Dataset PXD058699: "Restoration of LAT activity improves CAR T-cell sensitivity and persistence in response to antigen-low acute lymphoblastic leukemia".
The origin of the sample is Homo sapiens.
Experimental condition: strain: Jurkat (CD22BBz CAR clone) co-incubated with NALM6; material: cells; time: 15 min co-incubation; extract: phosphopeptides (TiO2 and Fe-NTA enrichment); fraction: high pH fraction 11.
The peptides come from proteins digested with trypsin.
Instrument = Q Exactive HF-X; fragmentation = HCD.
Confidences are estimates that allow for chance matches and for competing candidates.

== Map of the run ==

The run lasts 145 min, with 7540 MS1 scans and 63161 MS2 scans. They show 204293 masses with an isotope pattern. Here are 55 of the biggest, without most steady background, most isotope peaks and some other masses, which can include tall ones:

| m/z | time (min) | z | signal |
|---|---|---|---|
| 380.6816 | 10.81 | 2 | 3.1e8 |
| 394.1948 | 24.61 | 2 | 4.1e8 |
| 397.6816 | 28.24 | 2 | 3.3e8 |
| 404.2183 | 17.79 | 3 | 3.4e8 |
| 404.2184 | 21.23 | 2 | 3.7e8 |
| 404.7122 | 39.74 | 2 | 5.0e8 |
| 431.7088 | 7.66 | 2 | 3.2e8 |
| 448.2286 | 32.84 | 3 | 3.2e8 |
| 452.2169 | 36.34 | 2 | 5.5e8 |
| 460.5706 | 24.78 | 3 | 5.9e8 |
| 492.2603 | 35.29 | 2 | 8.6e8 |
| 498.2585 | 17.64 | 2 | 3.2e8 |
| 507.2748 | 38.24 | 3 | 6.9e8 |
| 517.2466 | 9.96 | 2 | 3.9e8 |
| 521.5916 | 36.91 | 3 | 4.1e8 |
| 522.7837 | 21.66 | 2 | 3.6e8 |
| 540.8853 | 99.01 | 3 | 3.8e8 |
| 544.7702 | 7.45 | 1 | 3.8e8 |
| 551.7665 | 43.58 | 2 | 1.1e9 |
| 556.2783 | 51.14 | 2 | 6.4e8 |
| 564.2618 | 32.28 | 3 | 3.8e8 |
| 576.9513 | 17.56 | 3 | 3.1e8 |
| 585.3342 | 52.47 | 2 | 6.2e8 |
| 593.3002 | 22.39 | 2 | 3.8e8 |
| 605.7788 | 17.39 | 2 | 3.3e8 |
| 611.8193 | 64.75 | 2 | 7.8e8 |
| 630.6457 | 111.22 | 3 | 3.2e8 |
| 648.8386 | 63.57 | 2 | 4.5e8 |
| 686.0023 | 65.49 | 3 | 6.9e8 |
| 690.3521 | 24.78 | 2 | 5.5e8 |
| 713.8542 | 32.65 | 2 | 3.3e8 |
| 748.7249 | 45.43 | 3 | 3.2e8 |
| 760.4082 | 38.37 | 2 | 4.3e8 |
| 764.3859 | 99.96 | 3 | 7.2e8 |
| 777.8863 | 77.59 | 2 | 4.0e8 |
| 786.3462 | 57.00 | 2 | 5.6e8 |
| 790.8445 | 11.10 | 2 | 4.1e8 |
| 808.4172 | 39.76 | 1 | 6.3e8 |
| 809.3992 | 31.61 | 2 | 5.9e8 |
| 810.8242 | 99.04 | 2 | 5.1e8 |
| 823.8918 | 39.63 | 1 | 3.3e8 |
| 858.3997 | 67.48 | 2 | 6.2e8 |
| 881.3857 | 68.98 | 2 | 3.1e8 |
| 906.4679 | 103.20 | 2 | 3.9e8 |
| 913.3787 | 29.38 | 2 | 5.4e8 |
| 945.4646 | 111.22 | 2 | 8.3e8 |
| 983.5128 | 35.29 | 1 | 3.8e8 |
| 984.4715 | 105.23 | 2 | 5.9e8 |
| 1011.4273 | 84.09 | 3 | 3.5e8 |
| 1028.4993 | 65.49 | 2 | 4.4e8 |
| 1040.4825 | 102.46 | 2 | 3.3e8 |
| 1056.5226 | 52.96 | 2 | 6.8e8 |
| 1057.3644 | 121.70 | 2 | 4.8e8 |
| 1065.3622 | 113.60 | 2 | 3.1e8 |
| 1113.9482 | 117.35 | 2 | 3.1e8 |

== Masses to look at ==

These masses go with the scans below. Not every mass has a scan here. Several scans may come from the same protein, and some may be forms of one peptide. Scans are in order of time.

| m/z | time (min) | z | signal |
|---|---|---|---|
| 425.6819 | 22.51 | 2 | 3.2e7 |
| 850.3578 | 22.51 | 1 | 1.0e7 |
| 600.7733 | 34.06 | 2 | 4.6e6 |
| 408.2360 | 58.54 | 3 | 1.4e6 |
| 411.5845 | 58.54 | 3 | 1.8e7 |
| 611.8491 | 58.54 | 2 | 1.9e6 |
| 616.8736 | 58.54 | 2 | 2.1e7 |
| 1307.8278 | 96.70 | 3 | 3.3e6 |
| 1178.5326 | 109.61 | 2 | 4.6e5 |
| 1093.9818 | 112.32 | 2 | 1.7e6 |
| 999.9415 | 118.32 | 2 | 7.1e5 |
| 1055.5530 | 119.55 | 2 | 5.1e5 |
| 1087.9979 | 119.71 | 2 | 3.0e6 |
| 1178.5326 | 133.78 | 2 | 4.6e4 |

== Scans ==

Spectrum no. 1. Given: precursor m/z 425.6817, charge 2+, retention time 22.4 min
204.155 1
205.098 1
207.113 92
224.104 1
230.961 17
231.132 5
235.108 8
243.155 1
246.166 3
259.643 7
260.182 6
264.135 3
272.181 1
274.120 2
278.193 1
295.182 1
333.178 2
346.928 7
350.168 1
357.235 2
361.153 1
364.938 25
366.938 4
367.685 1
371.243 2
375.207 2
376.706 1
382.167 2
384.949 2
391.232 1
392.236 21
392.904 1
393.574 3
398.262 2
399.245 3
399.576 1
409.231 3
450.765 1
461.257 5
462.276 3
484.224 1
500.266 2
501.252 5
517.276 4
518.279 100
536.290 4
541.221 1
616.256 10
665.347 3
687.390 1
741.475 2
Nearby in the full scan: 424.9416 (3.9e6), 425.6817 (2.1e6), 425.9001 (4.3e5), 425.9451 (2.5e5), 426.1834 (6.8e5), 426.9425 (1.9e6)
Match: SFGS[Phospho]PNR[Label:13C(6)]
Probability: 99%
Interpreted peaks: 295.182 (y2), 392.236 (y3), 616.256 (y5), 382.167 (y6++), 235.108 (b2), 375.207 (y3-NH3), 461.257 (y4-H3PO4), 541.221 (y4-H2O), 231.132 (y4-H3PO4++), 518.279 (y5-H3PO4), 259.643 (y5-H3PO4++), 665.347 (y6-H3PO4), 333.178 (y6-H3PO4++), 274.120 (b3-H2O), 361.153 (b4-H3PO4), 207.113 (a2), 264.135 (a3), 205.098 (internal FG)

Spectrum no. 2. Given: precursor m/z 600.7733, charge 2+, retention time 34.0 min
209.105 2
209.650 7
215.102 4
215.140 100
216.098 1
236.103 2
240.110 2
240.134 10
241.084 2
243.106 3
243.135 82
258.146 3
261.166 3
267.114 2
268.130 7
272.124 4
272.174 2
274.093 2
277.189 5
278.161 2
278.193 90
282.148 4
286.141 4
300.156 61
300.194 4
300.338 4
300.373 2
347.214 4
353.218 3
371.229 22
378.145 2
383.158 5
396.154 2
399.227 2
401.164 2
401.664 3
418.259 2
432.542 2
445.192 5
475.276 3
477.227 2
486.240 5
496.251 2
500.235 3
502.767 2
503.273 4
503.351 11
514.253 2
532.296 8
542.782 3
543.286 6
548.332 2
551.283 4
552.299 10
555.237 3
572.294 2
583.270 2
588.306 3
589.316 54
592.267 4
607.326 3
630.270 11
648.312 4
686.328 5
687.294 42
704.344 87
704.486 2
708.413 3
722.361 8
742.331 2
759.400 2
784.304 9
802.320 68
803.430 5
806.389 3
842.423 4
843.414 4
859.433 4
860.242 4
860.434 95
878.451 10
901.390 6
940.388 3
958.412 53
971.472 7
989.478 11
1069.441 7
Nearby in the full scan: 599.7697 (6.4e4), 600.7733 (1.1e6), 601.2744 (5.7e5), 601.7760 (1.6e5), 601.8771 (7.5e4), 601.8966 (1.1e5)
Match: LEGVDGGQS[Phospho]PR[Label:13C(6)]
Probability: 99%
Interpreted peaks: 278.193 (y2), 445.192 (y3), 630.270 (y5), 687.294 (y6), 802.320 (y7), 401.664 (y7++), 901.390 (y8), 958.412 (y9), 243.135 (b2), 300.156 (b3), 399.227 (b4), 514.253 (b5), 261.166 (y2-NH3), 347.214 (y3-H3PO4), 475.276 (y4-H3PO4), 555.237 (y4-H2O), 532.296 (y5-H3PO4), 589.316 (y6-H3PO4), 704.344 (y7-H3PO4), 784.304 (y7-H2O), 860.434 (y9-H3PO4), 989.478 (y10-H3PO4), 1069.441 (y10-H2O), 282.148 (b3-H2O), 215.140 (a2), 371.229 (a4), 215.102 (internal VD), 268.130 (internal EGV-H2O), 272.124 (internal GVD), 286.141 (internal EGV)

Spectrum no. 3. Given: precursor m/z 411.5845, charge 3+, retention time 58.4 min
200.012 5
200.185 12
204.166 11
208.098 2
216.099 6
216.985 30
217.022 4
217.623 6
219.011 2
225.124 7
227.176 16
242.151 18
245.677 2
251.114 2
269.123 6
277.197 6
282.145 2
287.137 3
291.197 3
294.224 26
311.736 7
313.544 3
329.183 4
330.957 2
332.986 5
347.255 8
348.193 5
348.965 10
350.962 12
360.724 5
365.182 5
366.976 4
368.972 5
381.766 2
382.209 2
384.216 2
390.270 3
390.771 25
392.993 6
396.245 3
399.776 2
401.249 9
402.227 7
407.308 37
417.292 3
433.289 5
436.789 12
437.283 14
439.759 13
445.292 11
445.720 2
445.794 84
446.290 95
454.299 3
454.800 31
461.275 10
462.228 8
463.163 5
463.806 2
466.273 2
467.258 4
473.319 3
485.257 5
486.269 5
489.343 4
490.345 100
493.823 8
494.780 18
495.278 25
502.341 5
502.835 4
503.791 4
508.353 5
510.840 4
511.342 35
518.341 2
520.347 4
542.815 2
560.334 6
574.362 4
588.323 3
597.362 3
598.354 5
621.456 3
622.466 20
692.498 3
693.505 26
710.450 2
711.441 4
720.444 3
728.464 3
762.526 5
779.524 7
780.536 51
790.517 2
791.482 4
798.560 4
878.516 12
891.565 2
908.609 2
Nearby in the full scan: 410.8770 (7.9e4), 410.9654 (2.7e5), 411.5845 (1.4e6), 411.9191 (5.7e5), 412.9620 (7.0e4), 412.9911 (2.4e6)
Match: LLQSAK[Label:2H(4)]T[Phospho]ILR[Label:13C(6)]
Probability: 99%
Interpreted peaks: 294.224 (y2), 407.308 (y3), 588.323 (y4), 720.444 (y5), 360.724 (y5++), 791.482 (y6), 396.245 (y6++), 878.516 (y7), 439.759 (y7++), 503.791 (y8++), 560.334 (y9++), 227.176 (b2), 277.197 (y2-NH3), 490.345 (y4-H3PO4), 245.677 (y4-H3PO4++), 622.466 (y5-H3PO4), 311.736 (y5-H3PO4++), 693.505 (y6-H3PO4), 347.255 (y6-H3PO4++), 780.536 (y7-H3PO4), 390.771 (y7-H3PO4++), 454.800 (y8-H3PO4++), 494.780 (y8-H2O++), 495.278 (y8-NH3++), 511.342 (y9-H3PO4++), 728.464 (b7-H3PO4), 204.166 (internal AK[Label:2H(4)]), 216.099 (internal QS), 242.151 (internal LQ), 269.123 (internal QSA-H2O), 287.137 (internal QSA), 291.197 (internal SAK[Label:2H(4)]), 329.183 (internal LQS)

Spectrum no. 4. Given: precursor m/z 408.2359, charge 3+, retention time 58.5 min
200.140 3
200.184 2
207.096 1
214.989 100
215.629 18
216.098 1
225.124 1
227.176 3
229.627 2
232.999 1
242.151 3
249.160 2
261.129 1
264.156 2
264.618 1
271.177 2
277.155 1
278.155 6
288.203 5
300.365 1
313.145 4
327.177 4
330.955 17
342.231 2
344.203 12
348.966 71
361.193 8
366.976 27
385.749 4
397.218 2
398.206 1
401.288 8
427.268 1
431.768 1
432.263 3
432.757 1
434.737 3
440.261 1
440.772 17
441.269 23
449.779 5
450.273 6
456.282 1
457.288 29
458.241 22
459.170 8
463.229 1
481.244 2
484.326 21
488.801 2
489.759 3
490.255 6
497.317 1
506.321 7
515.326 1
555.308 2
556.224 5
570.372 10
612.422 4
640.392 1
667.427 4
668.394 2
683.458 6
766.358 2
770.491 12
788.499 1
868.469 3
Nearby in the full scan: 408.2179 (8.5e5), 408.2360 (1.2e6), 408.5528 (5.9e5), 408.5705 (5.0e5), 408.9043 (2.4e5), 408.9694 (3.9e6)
Against scan 3, this peptide measures about 10.05 Da lighter. Recurring here: that scan's b2. Moved by the same mass, divided by the ion's charge: that scan's y7 to 868.469, y7++ to 434.737, y9++ to 555.308.
Match: LLQSAKT[Phospho]ILR
Probability: 98%
Interpreted peaks: 288.203 (y2), 401.288 (y3), 868.469 (y7), 434.737 (y7++), 555.308 (y9++), 227.176 (b2), 271.177 (y2-NH3), 484.326 (y4-H3PO4), 612.422 (y5-H3PO4), 683.458 (y6-H3PO4), 342.231 (y6-H3PO4++), 770.491 (y7-H3PO4), 385.749 (y7-H3PO4++), 449.779 (y8-H3PO4++), 489.759 (y8-H2O++), 490.255 (y8-NH3++), 506.321 (y9-H3PO4++)

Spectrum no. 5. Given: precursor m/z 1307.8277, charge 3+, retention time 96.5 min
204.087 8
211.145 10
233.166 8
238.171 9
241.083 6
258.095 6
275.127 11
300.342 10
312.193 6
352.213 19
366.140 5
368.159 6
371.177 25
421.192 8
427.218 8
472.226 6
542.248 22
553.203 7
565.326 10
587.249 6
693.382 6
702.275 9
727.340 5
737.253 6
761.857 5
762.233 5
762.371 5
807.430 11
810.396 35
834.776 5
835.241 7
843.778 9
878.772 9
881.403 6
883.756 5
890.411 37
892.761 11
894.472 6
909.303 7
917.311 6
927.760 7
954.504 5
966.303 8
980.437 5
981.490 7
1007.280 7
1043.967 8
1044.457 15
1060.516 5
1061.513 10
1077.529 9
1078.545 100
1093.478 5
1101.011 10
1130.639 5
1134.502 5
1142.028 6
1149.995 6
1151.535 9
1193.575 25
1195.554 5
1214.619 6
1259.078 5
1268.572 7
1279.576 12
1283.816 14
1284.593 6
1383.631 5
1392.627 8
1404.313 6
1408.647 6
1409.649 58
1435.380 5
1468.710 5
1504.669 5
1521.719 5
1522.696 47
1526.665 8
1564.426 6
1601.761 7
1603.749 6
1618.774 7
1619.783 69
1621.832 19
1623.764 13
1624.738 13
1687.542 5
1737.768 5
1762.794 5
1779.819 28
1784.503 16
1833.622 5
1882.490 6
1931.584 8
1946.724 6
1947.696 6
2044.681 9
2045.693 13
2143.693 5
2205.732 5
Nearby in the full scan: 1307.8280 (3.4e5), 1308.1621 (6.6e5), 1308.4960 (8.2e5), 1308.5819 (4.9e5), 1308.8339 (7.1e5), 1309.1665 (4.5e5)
Match: AGHDGDS[Phospho]DGDS[Phospho]DDEEGYFIC[Carbamidomethyl]PITDDPSSNQNVNSK[Label:2H(4)]
Probability: 95%
Interpreted peaks: 238.171 (y2), 352.213 (y3), 565.326 (y5), 693.382 (y6), 807.430 (y7), 894.472 (y8), 981.490 (y9), 1078.545 (y10), 1193.575 (y11), 1409.649 (y13), 1619.783 (y15), 810.396 (y15++), 1779.819 (y16), 890.411 (y16++), 553.203 (b6), 835.241 (b8), 1007.280 (b10), 1404.313 (b13), 1882.490 (b17), 1061.513 (y10-NH3), 1392.627 (y13-NH3), 1601.761 (y15-H2O), 1762.794 (y16-NH3), 881.403 (y16-H2O++), 737.253 (b8-H3PO4), 909.303 (b10-H3PO4), 1435.380 (b14-H3PO4), 1564.426 (b15-H3PO4), 1784.503 (b17-H3PO4), 892.761 (b17-H3PO4++), 1931.584 (b18-H3PO4), 966.303 (b18-H3PO4++), 2044.681 (b19-H3PO4), 1833.622 (b33-H2O++), 211.145 (internal PI), 312.193 (internal PIT), 368.159 (internal GYF), 371.177 (internal IC[Carbamidomethyl]P), 421.192 (internal FIC[Carbamidomethyl]), 427.218 (internal PITD), 472.226 (internal C[Carbamidomethyl]PIT), 542.248 (internal PITDD), 2045.693 (b19-H3PO4 M+1)

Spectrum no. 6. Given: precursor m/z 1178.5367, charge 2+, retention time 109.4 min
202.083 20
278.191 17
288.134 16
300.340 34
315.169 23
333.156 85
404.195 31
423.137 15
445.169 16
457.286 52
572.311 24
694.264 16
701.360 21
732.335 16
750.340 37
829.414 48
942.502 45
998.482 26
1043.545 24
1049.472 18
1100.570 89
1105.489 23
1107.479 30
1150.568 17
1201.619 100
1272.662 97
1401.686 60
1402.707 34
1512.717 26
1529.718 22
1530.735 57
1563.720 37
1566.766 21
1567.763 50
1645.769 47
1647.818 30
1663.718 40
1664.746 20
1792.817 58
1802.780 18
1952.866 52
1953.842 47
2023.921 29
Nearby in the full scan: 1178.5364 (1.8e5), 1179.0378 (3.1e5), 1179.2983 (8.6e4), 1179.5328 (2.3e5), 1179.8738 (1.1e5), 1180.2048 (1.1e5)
Match: NAFAC[Carbamidomethyl]FDEEATGTIQEDYLR[Label:13C(6)]
Probability: 99%
Interpreted peaks: 457.286 (y3), 572.311 (y4), 701.360 (y5), 829.414 (y6), 942.502 (y7), 1043.545 (y8), 1100.570 (y9), 1201.619 (y10), 1272.662 (y11), 1401.686 (y12), 1530.735 (y13), 1645.769 (y14), 1792.817 (y15), 1952.866 (y16), 2023.921 (y17), 333.156 (b3), 404.195 (b4), 1512.717 (y13-H2O), 694.264 (b6-NH3), 423.137 (internal C[Carbamidomethyl]FD)

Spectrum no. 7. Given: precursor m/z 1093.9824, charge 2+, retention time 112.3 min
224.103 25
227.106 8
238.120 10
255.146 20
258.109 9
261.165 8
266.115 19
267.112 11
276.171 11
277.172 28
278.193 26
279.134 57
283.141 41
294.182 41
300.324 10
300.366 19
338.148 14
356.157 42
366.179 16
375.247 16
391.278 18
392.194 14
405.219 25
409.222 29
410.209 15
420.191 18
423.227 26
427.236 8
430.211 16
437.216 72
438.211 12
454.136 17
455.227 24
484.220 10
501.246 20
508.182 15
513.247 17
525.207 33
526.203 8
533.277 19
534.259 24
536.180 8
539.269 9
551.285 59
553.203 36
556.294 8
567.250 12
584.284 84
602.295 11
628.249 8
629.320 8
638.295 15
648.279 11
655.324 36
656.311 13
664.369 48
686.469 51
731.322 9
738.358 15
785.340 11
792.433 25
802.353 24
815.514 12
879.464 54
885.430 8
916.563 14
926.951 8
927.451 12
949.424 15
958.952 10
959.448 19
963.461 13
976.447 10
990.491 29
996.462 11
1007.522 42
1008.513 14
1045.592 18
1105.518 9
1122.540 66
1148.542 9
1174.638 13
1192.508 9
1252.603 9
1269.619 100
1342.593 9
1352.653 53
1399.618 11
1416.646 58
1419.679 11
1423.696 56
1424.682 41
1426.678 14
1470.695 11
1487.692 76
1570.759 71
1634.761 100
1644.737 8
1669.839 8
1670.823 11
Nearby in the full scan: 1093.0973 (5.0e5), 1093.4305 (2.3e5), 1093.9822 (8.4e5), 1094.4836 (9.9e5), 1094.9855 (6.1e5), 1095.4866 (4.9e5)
Match: ATS[Phospho]NVFAM[Oxidation]FDQSQIQEFK
Probability: 80%
Other candidates: AT[Phospho]SNVFAM[Oxidation]FDQSQIQEFK (20%)
Interpreted peaks (best match): 294.182 (y2), 423.227 (y3), 551.285 (y4), 664.369 (y5), 792.433 (y6), 879.464 (y7), 1007.522 (y8), 1122.540 (y9), 1269.619 (y10), 1416.646 (y11), 1487.692 (y12), 1634.761 (y13), 454.136 (b4), 553.203 (b5), 276.171 (y2-H2O), 405.219 (y3-H2O), 533.277 (y4-H2O), 534.259 (y4-NH3), 990.491 (y8-NH3), 1105.518 (y9-NH3), 1252.603 (y10-NH3), 1352.653 (y11-CH4SO), 1399.618 (y11-NH3), 1423.696 (y12-CH4SO), 1570.759 (y13-CH4SO), 1669.839 (y14-CH4SO), 958.952 (y16-H3PO4++), 356.157 (b4-H3PO4), 455.227 (b5-H3PO4), 536.180 (b5-NH3), 602.295 (b6-H3PO4), 525.207 (a5), 258.109 (internal QE), 959.448 (y16-H3PO4++ M+1)

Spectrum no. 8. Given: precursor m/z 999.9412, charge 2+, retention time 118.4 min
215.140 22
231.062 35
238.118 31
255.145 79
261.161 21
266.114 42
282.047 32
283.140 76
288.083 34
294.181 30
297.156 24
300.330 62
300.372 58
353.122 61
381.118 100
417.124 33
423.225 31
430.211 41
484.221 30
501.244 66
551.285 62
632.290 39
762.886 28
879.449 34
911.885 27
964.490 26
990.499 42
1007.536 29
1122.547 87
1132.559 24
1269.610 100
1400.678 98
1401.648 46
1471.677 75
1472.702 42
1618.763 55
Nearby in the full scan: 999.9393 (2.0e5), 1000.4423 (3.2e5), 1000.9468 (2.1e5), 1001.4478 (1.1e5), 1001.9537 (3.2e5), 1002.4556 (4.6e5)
Match: S[Phospho]NVFAMFDQSQIQEFK
Probability: 99%
Interpreted peaks: 294.181 (y2), 423.225 (y3), 551.285 (y4), 879.449 (y7), 1007.536 (y8), 1122.547 (y9), 1269.610 (y10), 1400.678 (y11), 1471.677 (y12), 1618.763 (y13), 282.047 (b2), 381.118 (b3), 990.499 (y8-NH3), 283.140 (b3-H3PO4), 430.211 (b4-H3PO4), 501.244 (b5-H3PO4), 632.290 (b6-H3PO4), 353.122 (a3)

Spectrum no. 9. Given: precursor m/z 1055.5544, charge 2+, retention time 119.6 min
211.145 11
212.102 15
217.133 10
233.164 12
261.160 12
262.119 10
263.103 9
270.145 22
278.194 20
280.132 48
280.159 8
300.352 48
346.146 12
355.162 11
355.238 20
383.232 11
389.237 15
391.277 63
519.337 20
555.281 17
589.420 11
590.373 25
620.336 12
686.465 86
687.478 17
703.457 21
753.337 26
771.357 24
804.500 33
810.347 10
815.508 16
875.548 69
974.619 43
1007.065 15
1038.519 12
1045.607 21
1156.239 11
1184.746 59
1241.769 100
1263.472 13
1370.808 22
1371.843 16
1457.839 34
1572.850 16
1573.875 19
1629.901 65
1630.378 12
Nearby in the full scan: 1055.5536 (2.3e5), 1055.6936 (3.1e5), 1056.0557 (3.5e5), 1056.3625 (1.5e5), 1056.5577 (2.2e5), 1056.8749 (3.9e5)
Match: no reliable match

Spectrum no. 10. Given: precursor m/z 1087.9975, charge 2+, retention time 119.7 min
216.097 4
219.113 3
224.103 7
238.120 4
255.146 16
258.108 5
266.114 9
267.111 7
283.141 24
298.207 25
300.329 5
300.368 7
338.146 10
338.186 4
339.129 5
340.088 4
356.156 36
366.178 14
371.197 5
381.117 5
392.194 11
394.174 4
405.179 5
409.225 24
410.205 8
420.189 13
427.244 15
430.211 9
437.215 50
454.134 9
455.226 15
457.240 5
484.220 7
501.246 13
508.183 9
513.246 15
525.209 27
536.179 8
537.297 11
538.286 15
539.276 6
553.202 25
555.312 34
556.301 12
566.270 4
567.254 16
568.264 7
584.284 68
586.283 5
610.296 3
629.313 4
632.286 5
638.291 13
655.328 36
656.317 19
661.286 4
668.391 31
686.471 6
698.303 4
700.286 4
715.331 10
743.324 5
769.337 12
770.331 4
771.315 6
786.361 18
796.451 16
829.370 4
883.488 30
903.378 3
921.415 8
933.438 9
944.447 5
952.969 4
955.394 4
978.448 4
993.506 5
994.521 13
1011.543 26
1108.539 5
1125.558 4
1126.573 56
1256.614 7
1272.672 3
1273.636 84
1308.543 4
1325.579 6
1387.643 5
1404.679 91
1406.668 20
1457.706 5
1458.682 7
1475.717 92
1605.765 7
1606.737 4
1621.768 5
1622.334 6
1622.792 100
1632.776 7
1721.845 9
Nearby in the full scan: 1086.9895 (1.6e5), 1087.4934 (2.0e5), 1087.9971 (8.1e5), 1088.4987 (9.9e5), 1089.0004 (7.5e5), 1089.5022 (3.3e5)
Match: ATS[Phospho]NVFAMFDQSQIQEFK[Label:2H(4)]
Probability: 75%
Other candidates: AT[Phospho]SNVFAMFDQSQIQEFK[Label:2H(4)] (25%)
Interpreted peaks (best match): 298.207 (y2), 427.244 (y3), 555.312 (y4), 668.391 (y5), 796.451 (y6), 883.488 (y7), 1011.543 (y8), 1126.573 (y9), 1273.636 (y10), 1404.679 (y11), 1475.717 (y12), 1622.792 (y13), 1721.845 (y14), 340.088 (b3), 454.134 (b4), 553.202 (b5), 771.315 (b7), 537.297 (y4-H2O), 538.286 (y4-NH3), 994.521 (y8-NH3), 1256.614 (y10-NH3), 1387.643 (y11-NH3), 1457.706 (y12-H2O), 1458.682 (y12-NH3), 1605.765 (y13-NH3), 952.969 (y16-H3PO4++), 356.156 (b4-H3PO4), 455.226 (b5-H3PO4), 536.179 (b5-NH3), 525.209 (a5), 216.097 (internal QS), 219.113 (internal FA), 258.108 (internal QE), 381.117 (internal S[Phospho]NV), 405.179 (internal QEF), 457.240 (internal QSQI)

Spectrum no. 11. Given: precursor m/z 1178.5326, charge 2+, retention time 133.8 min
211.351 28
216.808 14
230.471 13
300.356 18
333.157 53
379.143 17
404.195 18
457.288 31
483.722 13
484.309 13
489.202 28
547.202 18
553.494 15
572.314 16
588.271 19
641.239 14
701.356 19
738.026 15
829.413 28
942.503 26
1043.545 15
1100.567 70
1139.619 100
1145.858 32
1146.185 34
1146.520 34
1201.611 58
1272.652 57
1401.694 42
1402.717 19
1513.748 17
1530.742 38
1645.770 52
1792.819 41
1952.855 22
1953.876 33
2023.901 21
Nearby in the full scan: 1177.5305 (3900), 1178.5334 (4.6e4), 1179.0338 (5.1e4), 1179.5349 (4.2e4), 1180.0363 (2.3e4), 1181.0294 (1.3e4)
The same precursor as scan 6, but 24 min later. Recurring here: that scan's y10, y11, y12, y13, y14, y15, y16 and y17.
Match: NAFAC[Carbamidomethyl]FDEEATGTIQEDYLR[Label:13C(6)]
Probability: 99%
Interpreted peaks: 457.288 (y3), 572.314 (y4), 701.356 (y5), 829.413 (y6), 942.503 (y7), 1043.545 (y8), 1100.567 (y9), 1201.611 (y10), 1272.652 (y11), 1401.694 (y12), 1530.742 (y13), 1645.770 (y14), 1792.819 (y15), 1952.855 (y16), 2023.901 (y17), 333.157 (b3), 404.195 (b4), 547.202 (b5-NH3), 379.143 (internal FAC[Carbamidomethyl])

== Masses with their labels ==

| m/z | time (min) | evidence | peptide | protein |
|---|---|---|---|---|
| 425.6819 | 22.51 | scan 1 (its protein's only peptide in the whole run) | SFGS[Phospho]PNR[Label:13C(6)] | CDK7 (rests on one peptide) |
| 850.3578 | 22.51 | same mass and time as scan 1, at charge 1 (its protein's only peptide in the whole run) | SFGS[Phospho]PNR[Label:13C(6)] | CDK7 (rests on one peptide) |
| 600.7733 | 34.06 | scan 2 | LEGVDGGQS[Phospho]PR[Label:13C(6)] | EEF2K |
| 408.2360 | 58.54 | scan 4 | LLQSAKT[Phospho]ILR | EEF2K |
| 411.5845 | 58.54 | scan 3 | LLQSAK[Label:2H(4)]T[Phospho]ILR[Label:13C(6)] | EEF2K |
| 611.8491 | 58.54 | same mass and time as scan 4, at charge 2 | LLQSAKT[Phospho]ILR | EEF2K |
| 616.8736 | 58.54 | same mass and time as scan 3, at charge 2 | LLQSAK[Label:2H(4)]T[Phospho]ILR[Label:13C(6)] | EEF2K |
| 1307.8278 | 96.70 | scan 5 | AGHDGDS[Phospho]DGDS[Phospho]DDEEGYFIC[Carbamidomethyl]PITDDPSSNQNVNSK[Label:2H(4)] | EEF2K |
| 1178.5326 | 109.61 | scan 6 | NAFAC[Carbamidomethyl]FDEEATGTIQEDYLR[Label:13C(6)] | MYL12A (or a close relative) |
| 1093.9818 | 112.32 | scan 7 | ATS[Phospho]NVFAM[Oxidation]FDQSQIQEFK (site uncertain) | MYL12A (or a close relative) |
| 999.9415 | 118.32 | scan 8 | S[Phospho]NVFAMFDQSQIQEFK | MYL12A (or a close relative) |
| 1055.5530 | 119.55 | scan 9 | not assigned | - |
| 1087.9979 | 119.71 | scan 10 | ATS[Phospho]NVFAMFDQSQIQEFK[Label:2H(4)] (site uncertain) | MYL12A (or a close relative) |
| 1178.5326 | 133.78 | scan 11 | NAFAC[Carbamidomethyl]FDEEATGTIQEDYLR[Label:13C(6)] | MYL12A (or a close relative) |

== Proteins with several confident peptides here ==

- Scans 2, 3, 4 and 5: 3 peptides of Eukaryotic elongation factor 2 kinase (EEF2K, O00418). These scans cover residues 10-55 and 342-351 of its 725 residues.
- Scans 6, 7, 8, 10 and 11: 3 peptides of Myosin regulatory light chain 12A (MYL12A, P19105). These scans cover residues 17-34 and 104-123 of its 171 residues. Each could also come from a close relative.